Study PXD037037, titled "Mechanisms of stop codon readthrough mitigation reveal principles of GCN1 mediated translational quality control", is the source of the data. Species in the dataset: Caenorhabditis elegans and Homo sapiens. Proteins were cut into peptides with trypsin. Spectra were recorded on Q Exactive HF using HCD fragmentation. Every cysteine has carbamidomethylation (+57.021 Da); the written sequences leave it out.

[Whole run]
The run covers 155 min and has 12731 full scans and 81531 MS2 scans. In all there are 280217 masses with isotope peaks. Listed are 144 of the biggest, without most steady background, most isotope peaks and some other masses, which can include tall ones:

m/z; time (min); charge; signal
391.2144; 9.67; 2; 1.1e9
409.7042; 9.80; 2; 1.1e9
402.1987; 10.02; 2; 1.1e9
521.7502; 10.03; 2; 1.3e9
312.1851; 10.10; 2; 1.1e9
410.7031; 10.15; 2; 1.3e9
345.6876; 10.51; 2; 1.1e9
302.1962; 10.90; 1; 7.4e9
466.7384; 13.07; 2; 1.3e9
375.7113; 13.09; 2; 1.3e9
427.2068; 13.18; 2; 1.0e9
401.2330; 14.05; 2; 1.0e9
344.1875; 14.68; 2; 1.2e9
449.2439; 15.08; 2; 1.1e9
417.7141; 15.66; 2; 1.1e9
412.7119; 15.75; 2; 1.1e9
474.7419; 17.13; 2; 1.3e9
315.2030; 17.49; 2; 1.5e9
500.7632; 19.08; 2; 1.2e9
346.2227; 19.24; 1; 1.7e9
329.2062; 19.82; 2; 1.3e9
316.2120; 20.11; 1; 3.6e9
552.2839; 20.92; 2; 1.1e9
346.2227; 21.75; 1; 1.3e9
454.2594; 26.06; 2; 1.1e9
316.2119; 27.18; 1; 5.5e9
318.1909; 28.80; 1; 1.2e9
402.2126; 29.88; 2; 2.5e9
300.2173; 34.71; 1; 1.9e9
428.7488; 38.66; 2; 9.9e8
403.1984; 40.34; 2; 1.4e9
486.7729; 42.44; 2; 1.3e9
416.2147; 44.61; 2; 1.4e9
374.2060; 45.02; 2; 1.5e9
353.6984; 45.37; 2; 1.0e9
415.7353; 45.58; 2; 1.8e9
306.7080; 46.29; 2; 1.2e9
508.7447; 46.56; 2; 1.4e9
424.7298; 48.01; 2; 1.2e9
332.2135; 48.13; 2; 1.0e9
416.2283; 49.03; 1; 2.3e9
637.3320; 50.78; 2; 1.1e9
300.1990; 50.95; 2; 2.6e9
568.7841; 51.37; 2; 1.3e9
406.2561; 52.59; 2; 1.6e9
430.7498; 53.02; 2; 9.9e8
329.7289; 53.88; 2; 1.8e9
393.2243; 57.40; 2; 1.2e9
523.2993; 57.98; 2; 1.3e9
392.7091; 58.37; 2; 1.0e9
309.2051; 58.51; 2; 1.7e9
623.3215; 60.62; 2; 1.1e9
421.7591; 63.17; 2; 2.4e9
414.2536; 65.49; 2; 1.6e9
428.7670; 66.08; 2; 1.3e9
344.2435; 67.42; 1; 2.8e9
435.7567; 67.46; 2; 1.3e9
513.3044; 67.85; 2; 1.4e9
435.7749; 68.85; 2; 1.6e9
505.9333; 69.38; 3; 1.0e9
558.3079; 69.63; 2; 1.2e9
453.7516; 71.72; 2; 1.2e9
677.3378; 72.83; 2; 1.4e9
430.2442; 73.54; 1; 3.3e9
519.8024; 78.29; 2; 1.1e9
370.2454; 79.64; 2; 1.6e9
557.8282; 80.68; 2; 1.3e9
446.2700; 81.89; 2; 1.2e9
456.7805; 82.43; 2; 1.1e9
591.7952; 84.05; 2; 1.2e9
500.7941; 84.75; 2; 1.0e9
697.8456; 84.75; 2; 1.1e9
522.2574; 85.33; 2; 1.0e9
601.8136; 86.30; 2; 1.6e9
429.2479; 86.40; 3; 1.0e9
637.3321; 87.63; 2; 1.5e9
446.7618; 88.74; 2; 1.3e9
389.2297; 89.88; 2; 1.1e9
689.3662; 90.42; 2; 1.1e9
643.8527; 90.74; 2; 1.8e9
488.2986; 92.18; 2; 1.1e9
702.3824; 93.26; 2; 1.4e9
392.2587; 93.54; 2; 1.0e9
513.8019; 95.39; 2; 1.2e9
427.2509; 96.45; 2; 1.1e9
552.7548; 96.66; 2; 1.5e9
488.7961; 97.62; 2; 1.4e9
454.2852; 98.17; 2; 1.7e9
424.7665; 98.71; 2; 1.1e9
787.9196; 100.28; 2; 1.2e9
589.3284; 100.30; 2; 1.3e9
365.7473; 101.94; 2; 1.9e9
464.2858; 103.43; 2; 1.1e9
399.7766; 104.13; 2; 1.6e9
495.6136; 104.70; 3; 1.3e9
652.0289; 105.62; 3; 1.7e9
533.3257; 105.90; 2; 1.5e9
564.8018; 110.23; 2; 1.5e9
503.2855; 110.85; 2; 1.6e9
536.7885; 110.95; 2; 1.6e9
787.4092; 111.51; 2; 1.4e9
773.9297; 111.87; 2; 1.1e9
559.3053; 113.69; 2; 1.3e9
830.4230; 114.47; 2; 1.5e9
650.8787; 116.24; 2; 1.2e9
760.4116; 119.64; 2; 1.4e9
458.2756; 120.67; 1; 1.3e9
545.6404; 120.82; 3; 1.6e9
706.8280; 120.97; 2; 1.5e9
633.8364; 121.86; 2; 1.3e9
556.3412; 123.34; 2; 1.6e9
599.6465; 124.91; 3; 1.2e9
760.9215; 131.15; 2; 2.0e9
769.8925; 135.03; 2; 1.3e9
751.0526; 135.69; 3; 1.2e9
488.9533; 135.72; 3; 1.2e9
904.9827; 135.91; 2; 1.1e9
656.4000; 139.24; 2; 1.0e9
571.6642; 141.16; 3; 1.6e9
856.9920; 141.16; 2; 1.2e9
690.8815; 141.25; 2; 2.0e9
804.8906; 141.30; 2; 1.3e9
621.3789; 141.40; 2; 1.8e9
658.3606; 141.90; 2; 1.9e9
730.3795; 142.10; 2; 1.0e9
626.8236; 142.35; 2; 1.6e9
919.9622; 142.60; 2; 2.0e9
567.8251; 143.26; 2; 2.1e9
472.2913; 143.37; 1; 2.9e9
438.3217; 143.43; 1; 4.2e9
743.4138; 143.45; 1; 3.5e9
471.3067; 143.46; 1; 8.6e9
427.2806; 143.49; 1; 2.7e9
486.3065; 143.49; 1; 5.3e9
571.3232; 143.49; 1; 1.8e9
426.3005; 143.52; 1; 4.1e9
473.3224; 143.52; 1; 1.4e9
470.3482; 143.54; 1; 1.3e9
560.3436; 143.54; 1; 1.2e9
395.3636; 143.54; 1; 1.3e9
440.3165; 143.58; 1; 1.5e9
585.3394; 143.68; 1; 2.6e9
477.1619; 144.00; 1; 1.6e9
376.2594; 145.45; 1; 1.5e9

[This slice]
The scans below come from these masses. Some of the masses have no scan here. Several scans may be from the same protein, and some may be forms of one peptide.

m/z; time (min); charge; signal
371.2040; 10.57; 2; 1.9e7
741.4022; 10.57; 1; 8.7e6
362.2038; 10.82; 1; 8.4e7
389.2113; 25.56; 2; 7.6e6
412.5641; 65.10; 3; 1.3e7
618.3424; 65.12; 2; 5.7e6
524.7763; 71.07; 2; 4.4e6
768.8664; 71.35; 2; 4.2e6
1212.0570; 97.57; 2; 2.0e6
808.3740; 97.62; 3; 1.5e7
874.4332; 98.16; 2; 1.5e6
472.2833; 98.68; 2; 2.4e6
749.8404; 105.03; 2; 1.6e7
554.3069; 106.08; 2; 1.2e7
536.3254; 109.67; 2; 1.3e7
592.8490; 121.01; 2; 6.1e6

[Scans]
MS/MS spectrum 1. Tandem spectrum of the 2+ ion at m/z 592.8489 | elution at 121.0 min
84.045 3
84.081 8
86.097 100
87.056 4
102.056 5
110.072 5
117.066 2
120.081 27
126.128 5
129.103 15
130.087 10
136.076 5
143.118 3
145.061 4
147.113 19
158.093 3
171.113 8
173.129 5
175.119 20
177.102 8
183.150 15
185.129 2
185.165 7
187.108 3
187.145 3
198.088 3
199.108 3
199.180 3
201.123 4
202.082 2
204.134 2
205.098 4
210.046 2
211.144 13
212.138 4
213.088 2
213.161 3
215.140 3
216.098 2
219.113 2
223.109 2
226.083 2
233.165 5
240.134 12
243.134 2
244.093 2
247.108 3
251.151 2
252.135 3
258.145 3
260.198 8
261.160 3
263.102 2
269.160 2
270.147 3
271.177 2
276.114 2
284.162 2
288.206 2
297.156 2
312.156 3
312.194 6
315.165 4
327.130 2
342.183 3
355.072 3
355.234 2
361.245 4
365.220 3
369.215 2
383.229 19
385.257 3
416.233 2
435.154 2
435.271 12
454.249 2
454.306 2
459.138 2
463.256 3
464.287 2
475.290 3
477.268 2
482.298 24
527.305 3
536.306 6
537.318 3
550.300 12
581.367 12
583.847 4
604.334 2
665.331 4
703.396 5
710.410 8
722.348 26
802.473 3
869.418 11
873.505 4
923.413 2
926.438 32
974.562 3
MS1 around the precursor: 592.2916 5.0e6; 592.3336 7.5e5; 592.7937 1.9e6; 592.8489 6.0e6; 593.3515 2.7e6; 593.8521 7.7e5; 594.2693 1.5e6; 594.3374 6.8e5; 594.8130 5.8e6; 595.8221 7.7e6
Possible peptides:
1) TLPAP(ox)TNLTLK (60%)
Protein: receptor protein-tyrosine kinase (hir-1, O76385), if the peptide is right
Peak assignments: 147.113 y1+ | 260.198 y2+ | 361.245 y3+ | 802.473 y7+ | 873.505 y8+ | 215.140 b2+ | 312.194 b3+ | 383.229 b4+ | 129.103 y1-H2O+ | 130.087 y1-NH3+ | 477.268 y9-NH3++ | 365.220 b4-H2O+ | 187.145 a2+ | 355.234 a4+ | 583.847 p-H2O++ | 84.081 immonium K-NH3 | 86.097 immonium L/I | 87.056 immonium N

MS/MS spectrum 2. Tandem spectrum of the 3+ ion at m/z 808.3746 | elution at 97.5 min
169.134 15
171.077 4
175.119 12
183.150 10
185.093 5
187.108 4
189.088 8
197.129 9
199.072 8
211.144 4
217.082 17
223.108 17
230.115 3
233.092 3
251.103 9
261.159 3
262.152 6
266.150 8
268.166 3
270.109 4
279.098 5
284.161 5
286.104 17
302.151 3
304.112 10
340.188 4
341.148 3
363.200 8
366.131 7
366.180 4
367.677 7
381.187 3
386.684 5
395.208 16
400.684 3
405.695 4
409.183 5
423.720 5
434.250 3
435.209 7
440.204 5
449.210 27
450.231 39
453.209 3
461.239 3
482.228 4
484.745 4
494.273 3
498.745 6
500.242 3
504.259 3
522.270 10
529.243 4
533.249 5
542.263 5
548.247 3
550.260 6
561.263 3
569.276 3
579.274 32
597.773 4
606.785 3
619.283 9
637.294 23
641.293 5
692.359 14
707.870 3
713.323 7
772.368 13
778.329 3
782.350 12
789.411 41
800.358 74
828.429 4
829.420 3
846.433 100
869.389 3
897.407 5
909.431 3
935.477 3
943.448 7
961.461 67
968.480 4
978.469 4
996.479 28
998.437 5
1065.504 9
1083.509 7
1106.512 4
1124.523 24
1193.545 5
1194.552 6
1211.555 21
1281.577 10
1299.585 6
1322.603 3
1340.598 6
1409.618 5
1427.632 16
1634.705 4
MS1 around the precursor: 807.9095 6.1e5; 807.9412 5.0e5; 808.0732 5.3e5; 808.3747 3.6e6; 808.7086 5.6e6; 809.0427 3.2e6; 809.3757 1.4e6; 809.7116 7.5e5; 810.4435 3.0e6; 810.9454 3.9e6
Possible peptides:
1) SPSHLDYPVSESYDGPLESTSR (99%)
Protein: 63 kDa sperm flagellar membrane protein (CELE_ZC247.1, G5EBP5)
Peak assignments: 175.119 y1+ | 262.152 y2+ | 363.200 y3+ | 450.231 y4+ | 579.274 y5+ | 692.359 y6+ | 789.411 y7+ | 395.208 y7++ | 846.433 y8+ | 423.720 y8++ | 961.461 y9+ | 1124.523 y10+ | 1211.555 y11+ | 1340.598 y12+ | 1427.632 y13+ | 185.093 b2+ | 409.183 b4+ | 522.270 b5+ | 637.294 b6+ | 800.358 b7+ | 400.684 b7++ | 897.407 b8+ | 449.210 b8++ | 996.479 b9+ | 498.745 b9++ | 1083.509 b10+ | 542.263 b10++ | 606.785 b11++ | 1299.585 b12+ | 1634.705 b15+ | 561.263 y5-H2O+ | 828.429 y8-H2O+ | 943.448 y9-H2O+ | 1106.512 y10-H2O+ | 1193.545 y11-H2O+ | 1409.618 y13-H2O+ | 504.259 b5-H2O+ | 619.283 b6-H2O+ | 782.350 b7-H2O+ | 440.204 b8-H2O++ | 978.469 b9-H2O+ | 1065.504 b10-H2O+ | 533.249 b10-H2O++ | 1194.552 b11-H2O+ | 597.773 b11-H2O++ | 1281.577 b12-H2O+ | 641.293 b12-H2O++ | 381.187 a4+ | 494.273 a5+ | 772.368 a7+ | 968.480 a9+ | 169.134 internal PV-CO | 171.077 internal ST-H2O | 183.150 internal PL-CO | 187.108 internal VS | 189.088 internal ST | 197.129 internal PV | 199.072 internal SE-H2O | 211.144 internal PL | 217.082 internal SE | 223.108 internal SY-CO | 233.092 internal SY-H2O | 251.103 internal SY | 266.150 internal PVS-H2O | 268.166 internal GPL | 270.109 internal DGP | 279.098 internal DY | 284.161 internal PVS | 286.104 internal SES-H2O | 304.112 internal SES | 340.188 internal PLE | 366.131 internal SYD | 366.180 internal HLD | 453.209 internal SHLD | 529.243 internal HLDY | 550.260 internal PSHLD | 713.323 internal PSHLDY

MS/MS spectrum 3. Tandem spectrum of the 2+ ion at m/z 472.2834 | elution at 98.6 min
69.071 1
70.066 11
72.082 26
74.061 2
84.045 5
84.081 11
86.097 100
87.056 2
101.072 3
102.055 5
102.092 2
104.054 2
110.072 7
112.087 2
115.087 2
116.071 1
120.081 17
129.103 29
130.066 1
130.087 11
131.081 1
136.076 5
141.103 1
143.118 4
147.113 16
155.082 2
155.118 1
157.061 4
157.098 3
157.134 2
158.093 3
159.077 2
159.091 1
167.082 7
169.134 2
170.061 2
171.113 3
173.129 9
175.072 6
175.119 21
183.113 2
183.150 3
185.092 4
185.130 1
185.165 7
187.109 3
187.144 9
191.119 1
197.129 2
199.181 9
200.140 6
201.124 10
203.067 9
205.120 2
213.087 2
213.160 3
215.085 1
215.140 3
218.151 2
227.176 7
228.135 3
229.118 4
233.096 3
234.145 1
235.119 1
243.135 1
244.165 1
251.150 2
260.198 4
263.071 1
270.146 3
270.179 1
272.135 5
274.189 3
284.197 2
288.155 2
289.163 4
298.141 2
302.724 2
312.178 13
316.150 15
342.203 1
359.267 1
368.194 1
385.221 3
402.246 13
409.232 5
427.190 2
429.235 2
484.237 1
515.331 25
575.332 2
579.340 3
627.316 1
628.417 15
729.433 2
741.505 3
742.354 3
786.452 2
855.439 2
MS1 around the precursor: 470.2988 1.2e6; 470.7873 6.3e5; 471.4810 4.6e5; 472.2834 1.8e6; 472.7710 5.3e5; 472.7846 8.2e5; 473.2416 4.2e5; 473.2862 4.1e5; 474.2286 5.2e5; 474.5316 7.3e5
Possible peptides:
1) SDLLILNR (90%)
Protein: REST corepressor rcor-1 (rcor-1, Q95Y41)
Peak assignments: 175.119 y1+ | 289.163 y2+ | 402.246 y3+ | 515.331 y4+ | 628.417 y5+ | 741.505 y6+ | 203.067 b2+ | 316.150 b3+ | 429.235 b4+ | 158.093 y1-NH3+ | 272.135 y2-NH3+ | 385.221 y3-NH3+ | 298.141 b3-H2O+ | 175.072 a2+ | 288.155 a3+ | 342.203 internal DLL | 86.097 immonium L/I | 87.056 immonium N | 112.087 immonium R-NH3

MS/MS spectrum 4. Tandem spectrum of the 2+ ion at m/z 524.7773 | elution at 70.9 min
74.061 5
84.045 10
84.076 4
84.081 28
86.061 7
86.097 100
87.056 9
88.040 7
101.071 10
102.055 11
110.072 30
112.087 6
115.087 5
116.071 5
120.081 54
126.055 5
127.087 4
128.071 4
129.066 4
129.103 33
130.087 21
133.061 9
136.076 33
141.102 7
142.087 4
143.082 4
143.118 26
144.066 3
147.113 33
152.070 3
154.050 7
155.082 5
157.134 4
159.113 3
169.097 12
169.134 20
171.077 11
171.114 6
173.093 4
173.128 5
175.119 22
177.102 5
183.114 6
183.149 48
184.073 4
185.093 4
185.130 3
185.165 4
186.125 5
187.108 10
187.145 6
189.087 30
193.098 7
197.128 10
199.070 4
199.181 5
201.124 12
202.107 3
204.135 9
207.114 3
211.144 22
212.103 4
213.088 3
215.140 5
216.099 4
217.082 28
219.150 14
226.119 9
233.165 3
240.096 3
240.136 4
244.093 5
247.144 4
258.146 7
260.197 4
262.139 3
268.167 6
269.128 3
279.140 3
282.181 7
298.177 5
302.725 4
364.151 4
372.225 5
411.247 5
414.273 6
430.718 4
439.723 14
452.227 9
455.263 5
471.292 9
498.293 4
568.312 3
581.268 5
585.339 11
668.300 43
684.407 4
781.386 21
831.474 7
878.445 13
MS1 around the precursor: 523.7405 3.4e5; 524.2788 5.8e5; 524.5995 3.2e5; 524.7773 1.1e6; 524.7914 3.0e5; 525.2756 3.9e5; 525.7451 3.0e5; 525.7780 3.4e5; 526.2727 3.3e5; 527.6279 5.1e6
Possible peptides:
1) GLPLSEYNR (85%)
Protein: C3H1-type domain-containing protein (mex-1, A0A8S4QD38)
Peak assignments: 175.119 y1+ | 452.227 y3+ | 581.268 y4+ | 668.300 y5+ | 781.386 y6+ | 878.445 y7+ | 439.723 y7++ | 171.114 b2+ | 268.167 b3+ | 430.718 y7-H2O++ | 143.118 a2+ | 298.177 internal PLS | 84.045 immonium E-H2O | 86.097 immonium L/I | 87.056 immonium N | 102.055 immonium E | 112.087 immonium R-NH3 | 136.076 immonium Y
Likely also present: SEFVNGPLGK (2+), giving 147.113 y1+ | 204.135 y2+ | 217.082 b2+ | 364.151 b3+ | 414.273 y4+ | 471.292 y5+ | 585.339 y6+ | 684.407 y7+ | 831.474 y8+

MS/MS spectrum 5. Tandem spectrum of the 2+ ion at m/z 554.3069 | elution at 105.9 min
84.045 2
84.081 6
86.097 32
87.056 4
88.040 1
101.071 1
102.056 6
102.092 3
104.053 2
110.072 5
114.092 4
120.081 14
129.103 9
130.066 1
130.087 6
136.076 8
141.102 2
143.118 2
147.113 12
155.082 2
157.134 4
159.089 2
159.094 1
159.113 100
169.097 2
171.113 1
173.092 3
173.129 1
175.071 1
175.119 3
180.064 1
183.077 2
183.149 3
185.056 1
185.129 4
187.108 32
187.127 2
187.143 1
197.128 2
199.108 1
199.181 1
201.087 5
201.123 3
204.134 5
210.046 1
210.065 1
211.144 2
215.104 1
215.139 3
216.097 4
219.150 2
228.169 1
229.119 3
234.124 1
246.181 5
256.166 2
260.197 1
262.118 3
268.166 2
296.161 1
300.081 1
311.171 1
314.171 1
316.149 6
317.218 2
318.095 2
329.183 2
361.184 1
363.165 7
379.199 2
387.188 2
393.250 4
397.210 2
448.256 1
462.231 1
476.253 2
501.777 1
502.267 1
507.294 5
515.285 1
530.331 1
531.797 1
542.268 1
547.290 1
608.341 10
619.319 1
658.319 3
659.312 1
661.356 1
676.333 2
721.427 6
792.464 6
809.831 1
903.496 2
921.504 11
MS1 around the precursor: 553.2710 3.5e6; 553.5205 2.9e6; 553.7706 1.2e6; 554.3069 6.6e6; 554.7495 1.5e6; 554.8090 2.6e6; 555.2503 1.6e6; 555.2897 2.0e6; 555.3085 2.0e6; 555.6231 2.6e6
Possible peptides:
1) SVEALTNFVK (99%)
Protein: Endoplasmic reticulum resident protein 44.2 (erp-44.2, Q17688)
Peak assignments: 147.113 y1+ | 246.181 y2+ | 393.250 y3+ | 507.294 y4+ | 608.341 y5+ | 721.427 y6+ | 792.464 y7+ | 921.504 y8+ | 187.108 b2+ | 316.149 b3+ | 387.188 b4+ | 129.103 y1-H2O+ | 130.087 y1-NH3+ | 228.169 y2-H2O+ | 296.161 y5-NH3++ | 903.496 y8-H2O+ | 169.097 b2-H2O+ | 159.113 a2+ | 157.134 internal AL-CO | 173.092 internal EA-CO | 183.077 internal EA-H2O | 185.129 internal AL | 187.143 internal LT-CO | 197.128 internal LT-H2O | 201.087 internal EA | 201.123 internal VE-CO | 215.139 internal LT | 216.097 internal TN | 229.119 internal VE | 234.124 internal NF-CO | 262.118 internal NF | 311.171 internal LTN-H2O | 314.171 internal EAL | 329.183 internal LTN | 363.165 internal TNF | 462.231 internal TNFV | 476.253 internal LTNF | 84.045 immonium E-H2O | 84.081 immonium K-NH3 | 86.097 immonium L/I | 87.056 immonium N | 102.056 immonium E | 120.081 immonium F

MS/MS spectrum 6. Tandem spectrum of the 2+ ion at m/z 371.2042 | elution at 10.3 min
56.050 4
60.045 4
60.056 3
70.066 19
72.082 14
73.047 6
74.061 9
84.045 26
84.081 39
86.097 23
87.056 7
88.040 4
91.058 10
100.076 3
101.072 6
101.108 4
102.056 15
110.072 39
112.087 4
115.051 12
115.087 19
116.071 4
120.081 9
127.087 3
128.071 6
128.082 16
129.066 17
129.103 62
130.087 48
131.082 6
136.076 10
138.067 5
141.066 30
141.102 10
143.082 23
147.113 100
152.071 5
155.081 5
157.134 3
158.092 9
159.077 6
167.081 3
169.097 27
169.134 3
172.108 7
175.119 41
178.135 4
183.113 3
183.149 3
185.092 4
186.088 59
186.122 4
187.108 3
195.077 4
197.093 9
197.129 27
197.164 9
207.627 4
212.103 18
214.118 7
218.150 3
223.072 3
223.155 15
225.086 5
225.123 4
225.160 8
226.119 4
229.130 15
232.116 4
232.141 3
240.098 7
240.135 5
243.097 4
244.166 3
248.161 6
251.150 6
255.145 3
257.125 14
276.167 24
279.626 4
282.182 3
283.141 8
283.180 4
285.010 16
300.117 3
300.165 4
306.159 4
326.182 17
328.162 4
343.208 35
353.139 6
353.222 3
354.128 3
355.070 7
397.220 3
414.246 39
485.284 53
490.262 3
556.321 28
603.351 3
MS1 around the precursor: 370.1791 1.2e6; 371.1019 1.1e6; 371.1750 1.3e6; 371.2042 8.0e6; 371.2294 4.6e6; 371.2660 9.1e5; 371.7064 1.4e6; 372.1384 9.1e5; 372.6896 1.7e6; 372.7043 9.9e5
Possible peptides:
1) GGAAAAPAR (99%)
Protein: Protein transport protein Sec61 subunit beta (sec-61.b, Q95XS2)
Peak assignments: 175.119 y1+ | 343.208 y3+ | 414.246 y4+ | 207.627 y4++ | 485.284 y5+ | 556.321 y6+ | 115.051 b2+ | 186.088 b3+ | 257.125 b4+ | 328.162 b5+ | 229.130 y2-NH3+ | 326.182 y3-NH3+ | 397.220 y4-NH3+ | 87.056 a2+ | 158.092 a3+ | 300.165 a5+ | 214.118 internal AAA | 240.135 internal AAP | 70.066 immonium P | 112.087 immonium R-NH3

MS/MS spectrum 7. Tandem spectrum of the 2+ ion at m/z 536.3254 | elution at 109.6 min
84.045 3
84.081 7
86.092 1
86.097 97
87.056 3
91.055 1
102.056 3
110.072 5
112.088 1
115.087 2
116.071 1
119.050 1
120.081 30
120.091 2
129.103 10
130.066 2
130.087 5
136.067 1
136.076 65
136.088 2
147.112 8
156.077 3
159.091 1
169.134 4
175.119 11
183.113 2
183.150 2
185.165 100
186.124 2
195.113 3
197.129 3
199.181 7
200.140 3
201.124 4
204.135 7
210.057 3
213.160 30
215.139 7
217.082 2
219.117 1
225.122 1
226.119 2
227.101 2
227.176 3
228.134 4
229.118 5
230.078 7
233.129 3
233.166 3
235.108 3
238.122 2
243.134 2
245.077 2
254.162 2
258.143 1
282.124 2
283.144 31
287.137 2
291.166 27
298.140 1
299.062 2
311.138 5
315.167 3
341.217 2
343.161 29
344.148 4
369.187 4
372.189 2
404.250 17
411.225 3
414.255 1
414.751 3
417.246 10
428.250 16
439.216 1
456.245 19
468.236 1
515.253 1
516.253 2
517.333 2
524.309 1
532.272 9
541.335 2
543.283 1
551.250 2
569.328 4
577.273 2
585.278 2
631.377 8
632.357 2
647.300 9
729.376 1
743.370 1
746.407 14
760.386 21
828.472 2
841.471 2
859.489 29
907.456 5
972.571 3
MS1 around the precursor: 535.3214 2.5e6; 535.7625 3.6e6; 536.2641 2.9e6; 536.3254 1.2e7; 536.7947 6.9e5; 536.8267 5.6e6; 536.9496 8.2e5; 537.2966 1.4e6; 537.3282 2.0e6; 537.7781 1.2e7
Possible peptides:
1) VILDNIISGK (99%)
Protein: Calpain clp-1 (clp-1, P34308)
Peak assignments: 147.112 y1+ | 204.135 y2+ | 291.166 y3+ | 404.250 y4+ | 517.333 y5+ | 631.377 y6+ | 746.407 y7+ | 859.489 y8+ | 972.571 y9+ | 213.160 b2+ | 129.103 y1-H2O+ | 130.087 y1-NH3+ | 186.124 y2-H2O+ | 729.376 y7-NH3+ | 841.471 y8-H2O+ | 185.165 a2+ | 183.113 internal IS-H2O | 199.181 internal IL-CO | 200.140 internal NI-CO | 201.124 internal IS | 227.176 internal IL | 228.134 internal NI | 229.118 internal LD | 230.078 internal DN | 258.143 internal ISG | 341.217 internal NII | 343.161 internal LDN | 428.250 internal NIIS | 456.245 internal ILDN | 84.081 immonium K-NH3 | 86.097 immonium L/I | 87.056 immonium N

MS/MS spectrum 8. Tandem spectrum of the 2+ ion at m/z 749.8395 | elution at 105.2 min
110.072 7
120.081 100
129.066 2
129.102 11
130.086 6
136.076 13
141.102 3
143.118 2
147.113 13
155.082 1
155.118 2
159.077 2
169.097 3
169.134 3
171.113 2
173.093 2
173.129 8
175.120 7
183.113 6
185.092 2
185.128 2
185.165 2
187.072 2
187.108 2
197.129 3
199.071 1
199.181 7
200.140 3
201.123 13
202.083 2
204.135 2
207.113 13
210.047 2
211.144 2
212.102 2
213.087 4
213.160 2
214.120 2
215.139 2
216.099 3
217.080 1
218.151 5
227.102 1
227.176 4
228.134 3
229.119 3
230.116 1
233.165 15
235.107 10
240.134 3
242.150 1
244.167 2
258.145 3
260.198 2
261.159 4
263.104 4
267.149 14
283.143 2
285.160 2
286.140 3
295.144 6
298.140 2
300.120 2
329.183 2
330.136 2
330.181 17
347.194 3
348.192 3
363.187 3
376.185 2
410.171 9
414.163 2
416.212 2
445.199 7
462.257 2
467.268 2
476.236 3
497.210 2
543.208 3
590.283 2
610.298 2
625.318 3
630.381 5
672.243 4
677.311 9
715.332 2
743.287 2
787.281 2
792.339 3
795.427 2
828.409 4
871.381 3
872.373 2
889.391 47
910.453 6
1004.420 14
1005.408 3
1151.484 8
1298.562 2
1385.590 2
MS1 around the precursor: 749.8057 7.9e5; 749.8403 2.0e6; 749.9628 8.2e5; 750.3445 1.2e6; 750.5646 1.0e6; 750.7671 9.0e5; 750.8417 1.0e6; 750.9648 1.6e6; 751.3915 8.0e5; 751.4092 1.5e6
Possible peptides:
1) LSFFDPDSNEEAK (99%)
Protein: Endoplasmic reticulum resident protein 44.2 (erp-44.2, Q17688)
Peak assignments: 147.113 y1+ | 218.151 y2+ | 347.194 y3+ | 476.236 y4+ | 590.283 y5+ | 677.311 y6+ | 792.339 y7+ | 889.391 y8+ | 445.199 y8++ | 1004.420 y9+ | 1151.484 y10+ | 1298.562 y11+ | 1385.590 y12+ | 201.123 b2+ | 348.192 b3+ | 129.102 y1-H2O+ | 130.086 y1-NH3+ | 200.140 y2-H2O+ | 329.183 y3-H2O+ | 871.381 y8-H2O+ | 872.373 y8-NH3+ | 183.113 b2-H2O+ | 330.181 b3-H2O+ | 173.129 a2+ | 185.092 internal DP-CO | 202.083 internal SN | 207.113 internal SF-CO | 213.087 internal DP | 235.107 internal SF | 263.104 internal FD | 267.149 internal FF-CO | 295.144 internal FF | 300.120 internal PDS | 410.171 internal FFD | 414.163 internal PDSN | 543.208 internal PDSNE | 120.081 immonium F

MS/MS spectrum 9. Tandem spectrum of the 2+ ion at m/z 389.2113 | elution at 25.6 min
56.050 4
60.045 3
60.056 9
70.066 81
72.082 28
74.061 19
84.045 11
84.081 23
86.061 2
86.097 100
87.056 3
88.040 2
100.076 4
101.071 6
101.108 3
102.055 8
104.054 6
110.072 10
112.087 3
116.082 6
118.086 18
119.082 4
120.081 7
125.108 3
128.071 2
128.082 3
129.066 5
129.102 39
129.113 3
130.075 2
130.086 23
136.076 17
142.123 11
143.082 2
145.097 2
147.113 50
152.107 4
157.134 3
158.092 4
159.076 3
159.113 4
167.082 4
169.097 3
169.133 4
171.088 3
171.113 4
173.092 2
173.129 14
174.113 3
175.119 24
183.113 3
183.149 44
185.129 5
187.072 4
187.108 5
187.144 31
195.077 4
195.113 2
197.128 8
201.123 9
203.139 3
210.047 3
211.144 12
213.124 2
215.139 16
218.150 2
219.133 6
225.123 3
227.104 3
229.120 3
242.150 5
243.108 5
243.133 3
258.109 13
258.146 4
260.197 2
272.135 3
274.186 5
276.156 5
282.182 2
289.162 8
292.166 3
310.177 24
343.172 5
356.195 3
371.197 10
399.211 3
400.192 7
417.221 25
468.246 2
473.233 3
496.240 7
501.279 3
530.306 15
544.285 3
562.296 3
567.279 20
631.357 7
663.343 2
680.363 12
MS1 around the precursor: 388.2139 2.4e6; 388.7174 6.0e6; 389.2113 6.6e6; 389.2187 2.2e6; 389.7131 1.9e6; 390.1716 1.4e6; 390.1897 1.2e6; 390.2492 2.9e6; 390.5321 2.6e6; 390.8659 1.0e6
Possible peptides:
1) PLAGEYK (95%)
Protein: Ig-like domain-containing protein (zig-12, Q21465)
Peak assignments: 147.113 y1+ | 310.177 y2+ | 496.240 y4+ | 567.279 y5+ | 680.363 y6+ | 211.144 b2+ | 282.182 b3+ | 468.246 b5+ | 129.102 y1-H2O+ | 130.086 y1-NH3+ | 292.166 y2-H2O+ | 663.343 y6-NH3+ | 183.149 a2+ | 101.071 internal AG-CO | 129.066 internal AG | 157.134 internal LA-CO | 159.076 internal GE-CO | 185.129 internal LA | 187.072 internal GE | 242.150 internal LAG | 258.109 internal AGE | 70.066 immonium P | 84.045 immonium E-H2O | 84.081 immonium K-NH3 | 86.097 immonium L/I | 101.108 immonium K | 102.055 immonium E | 136.076 immonium Y

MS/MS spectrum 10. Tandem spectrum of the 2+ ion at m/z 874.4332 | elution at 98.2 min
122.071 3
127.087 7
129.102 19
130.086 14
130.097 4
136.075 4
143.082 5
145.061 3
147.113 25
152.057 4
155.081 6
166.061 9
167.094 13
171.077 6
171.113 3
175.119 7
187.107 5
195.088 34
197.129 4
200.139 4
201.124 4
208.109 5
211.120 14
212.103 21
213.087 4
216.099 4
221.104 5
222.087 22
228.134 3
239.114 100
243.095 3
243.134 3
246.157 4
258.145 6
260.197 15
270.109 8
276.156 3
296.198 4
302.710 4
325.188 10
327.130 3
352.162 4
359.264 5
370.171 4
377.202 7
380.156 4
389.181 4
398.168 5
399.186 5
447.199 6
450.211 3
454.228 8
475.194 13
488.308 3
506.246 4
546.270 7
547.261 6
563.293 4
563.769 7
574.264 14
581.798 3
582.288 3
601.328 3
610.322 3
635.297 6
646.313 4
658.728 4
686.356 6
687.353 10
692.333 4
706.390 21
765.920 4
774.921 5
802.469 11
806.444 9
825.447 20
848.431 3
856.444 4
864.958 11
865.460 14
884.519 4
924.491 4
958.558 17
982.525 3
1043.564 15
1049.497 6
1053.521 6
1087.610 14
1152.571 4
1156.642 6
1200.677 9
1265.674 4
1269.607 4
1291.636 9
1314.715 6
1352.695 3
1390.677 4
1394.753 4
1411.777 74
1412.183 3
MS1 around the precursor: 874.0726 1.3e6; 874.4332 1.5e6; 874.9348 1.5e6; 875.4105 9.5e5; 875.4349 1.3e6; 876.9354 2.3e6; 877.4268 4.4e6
Possible peptides:
1) (pyro)-QPEHVIPVVMEETEK (85%)
Protein: 63 kDa sperm flagellar membrane protein (CELE_ZC247.1, G5EBP5)
Peak assignments: 147.113 y1+ | 276.156 y2+ | 377.202 y3+ | 506.246 y4+ | 635.297 y5+ | 475.194 b4+ | 574.264 b5+ | 687.353 b6+ | 982.525 b9+ | 129.102 y1-H2O+ | 130.086 y1-NH3+ | 258.145 y2-H2O+ | 865.460 b8-H2O+ | 447.199 a4+ | 546.270 a5+

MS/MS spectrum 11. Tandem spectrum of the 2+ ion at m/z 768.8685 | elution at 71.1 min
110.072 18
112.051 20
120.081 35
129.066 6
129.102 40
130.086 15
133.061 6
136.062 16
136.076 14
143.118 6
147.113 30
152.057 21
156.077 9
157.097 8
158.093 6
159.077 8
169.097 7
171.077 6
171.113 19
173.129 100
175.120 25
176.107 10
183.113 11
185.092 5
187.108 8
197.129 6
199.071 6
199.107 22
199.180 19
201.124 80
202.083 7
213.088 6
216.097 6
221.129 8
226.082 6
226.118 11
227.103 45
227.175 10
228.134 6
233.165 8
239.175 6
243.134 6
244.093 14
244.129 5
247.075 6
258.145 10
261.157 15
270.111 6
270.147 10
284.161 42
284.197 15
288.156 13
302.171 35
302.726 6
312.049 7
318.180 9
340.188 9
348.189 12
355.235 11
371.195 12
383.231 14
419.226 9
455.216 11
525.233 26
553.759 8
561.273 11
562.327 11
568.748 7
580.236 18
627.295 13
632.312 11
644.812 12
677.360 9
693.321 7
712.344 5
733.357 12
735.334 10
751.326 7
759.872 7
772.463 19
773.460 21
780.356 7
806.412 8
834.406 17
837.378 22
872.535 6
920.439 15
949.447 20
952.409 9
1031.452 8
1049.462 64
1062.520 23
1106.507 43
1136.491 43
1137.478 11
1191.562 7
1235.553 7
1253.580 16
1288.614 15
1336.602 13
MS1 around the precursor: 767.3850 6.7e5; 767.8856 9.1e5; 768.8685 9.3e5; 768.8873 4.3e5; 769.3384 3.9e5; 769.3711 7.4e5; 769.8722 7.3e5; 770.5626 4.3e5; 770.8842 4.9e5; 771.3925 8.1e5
Possible peptides:
1) FTPELDTTATNGNR (90%)
Protein: REST corepressor rcor-1 (rcor-1, Q95Y41)
Peak assignments: 175.120 y1+ | 561.273 y5+ | 632.312 y6+ | 733.357 y7+ | 834.406 y8+ | 949.447 y9+ | 1062.520 y10+ | 1288.614 y12+ | 644.812 y12++ | 1191.562 b11+ | 158.093 y1-NH3+ | 221.129 a2+ | 318.180 a3+ | 759.872 p-H2O++ | 120.081 immonium F

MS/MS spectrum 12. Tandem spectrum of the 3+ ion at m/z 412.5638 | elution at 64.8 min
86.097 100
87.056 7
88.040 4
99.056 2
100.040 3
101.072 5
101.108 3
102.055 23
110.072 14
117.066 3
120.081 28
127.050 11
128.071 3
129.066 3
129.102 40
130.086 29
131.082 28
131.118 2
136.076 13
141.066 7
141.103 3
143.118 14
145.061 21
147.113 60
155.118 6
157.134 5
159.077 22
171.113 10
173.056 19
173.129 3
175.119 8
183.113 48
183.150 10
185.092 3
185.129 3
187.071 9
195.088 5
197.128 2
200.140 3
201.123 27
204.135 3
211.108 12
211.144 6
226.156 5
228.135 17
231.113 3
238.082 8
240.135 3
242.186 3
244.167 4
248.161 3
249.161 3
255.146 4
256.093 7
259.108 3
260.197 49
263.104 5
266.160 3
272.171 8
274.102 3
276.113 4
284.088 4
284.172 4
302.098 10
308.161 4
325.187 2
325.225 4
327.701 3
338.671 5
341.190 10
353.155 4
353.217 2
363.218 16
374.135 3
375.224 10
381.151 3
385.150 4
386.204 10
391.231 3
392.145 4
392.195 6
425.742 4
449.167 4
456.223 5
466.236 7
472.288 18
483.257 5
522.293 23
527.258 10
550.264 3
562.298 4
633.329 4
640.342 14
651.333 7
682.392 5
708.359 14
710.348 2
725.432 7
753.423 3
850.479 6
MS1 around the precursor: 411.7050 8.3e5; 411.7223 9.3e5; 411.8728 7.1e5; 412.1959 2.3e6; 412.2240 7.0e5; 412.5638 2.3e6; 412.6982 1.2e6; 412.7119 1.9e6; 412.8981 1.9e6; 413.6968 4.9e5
Possible peptides:
1) SAINPLLADGHK (99%)
Protein: Endoplasmic reticulum resident protein 44.2 (erp-44.2, Q17688)
Peak assignments: 147.113 y1+ | 284.172 y2+ | 341.190 y3+ | 456.223 y4+ | 527.258 y5+ | 640.342 y6+ | 753.423 y7+ | 850.479 y8+ | 425.742 y8++ | 159.077 b2+ | 386.204 b4+ | 483.257 b5+ | 129.102 y1-H2O+ | 130.086 y1-NH3+ | 266.160 y2-H2O+ | 141.066 b2-H2O+ | 131.082 a2+ | 244.167 a3+ | 325.187 internal INP | 381.151 internal ADGH | 86.097 immonium L/I | 87.056 immonium N | 88.040 immonium D | 101.108 immonium K | 110.072 immonium H

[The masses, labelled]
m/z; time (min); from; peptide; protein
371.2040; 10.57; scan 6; GGAAAAPAR; sec-61.b
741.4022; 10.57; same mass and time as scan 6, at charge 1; GGAAAAPAR; sec-61.b
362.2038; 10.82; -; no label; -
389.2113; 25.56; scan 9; PLAGEYK; zig-12
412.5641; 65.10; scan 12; SAINPLLADGHK; erp-44.2
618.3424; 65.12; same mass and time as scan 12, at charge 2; SAINPLLADGHK; erp-44.2
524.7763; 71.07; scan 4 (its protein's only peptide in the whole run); GLPLSEYNR; mex-1 (rests on one peptide)
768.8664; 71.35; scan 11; FTPELDTTATNGNR; rcor-1
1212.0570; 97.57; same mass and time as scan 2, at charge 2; SPSHLDYPVSESYDGPLESTSR; 63 kDa sperm flagellar membrane protein (G5EBP5)
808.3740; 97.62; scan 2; SPSHLDYPVSESYDGPLESTSR; 63 kDa sperm flagellar membrane protein (G5EBP5)
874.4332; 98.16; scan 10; (pyro)-QPEHVIPVVMEETEK; 63 kDa sperm flagellar membrane protein (G5EBP5)
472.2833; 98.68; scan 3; SDLLILNR; rcor-1
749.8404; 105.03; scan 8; LSFFDPDSNEEAK; erp-44.2
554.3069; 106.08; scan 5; SVEALTNFVK; erp-44.2
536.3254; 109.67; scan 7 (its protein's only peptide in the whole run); VILDNIISGK; clp-1 (rests on one peptide)
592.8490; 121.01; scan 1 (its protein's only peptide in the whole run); TLPAP(ox)TNLTLK (uncertain); hir-1, if the peptide is right (rests on one peptide)

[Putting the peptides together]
- Scans 2 and 10: 2 peptides of 63 kDa sperm flagellar membrane protein (CELE_ZC247.1, G5EBP5). These scans cover residues 467-488 and 513-527 of its 4389 residues.
- Scans 3 and 11: 2 peptides of REST corepressor rcor-1 (rcor-1, Q95Y41). These scans cover residues 282-289 and 479-492 of its 564 residues.
- Scans 5, 8 and 12: 3 peptides of Endoplasmic reticulum resident protein 44.2 (erp-44.2, Q17688). These scans cover residues 123-132, 202-214 and 284-295 of its 413 residues.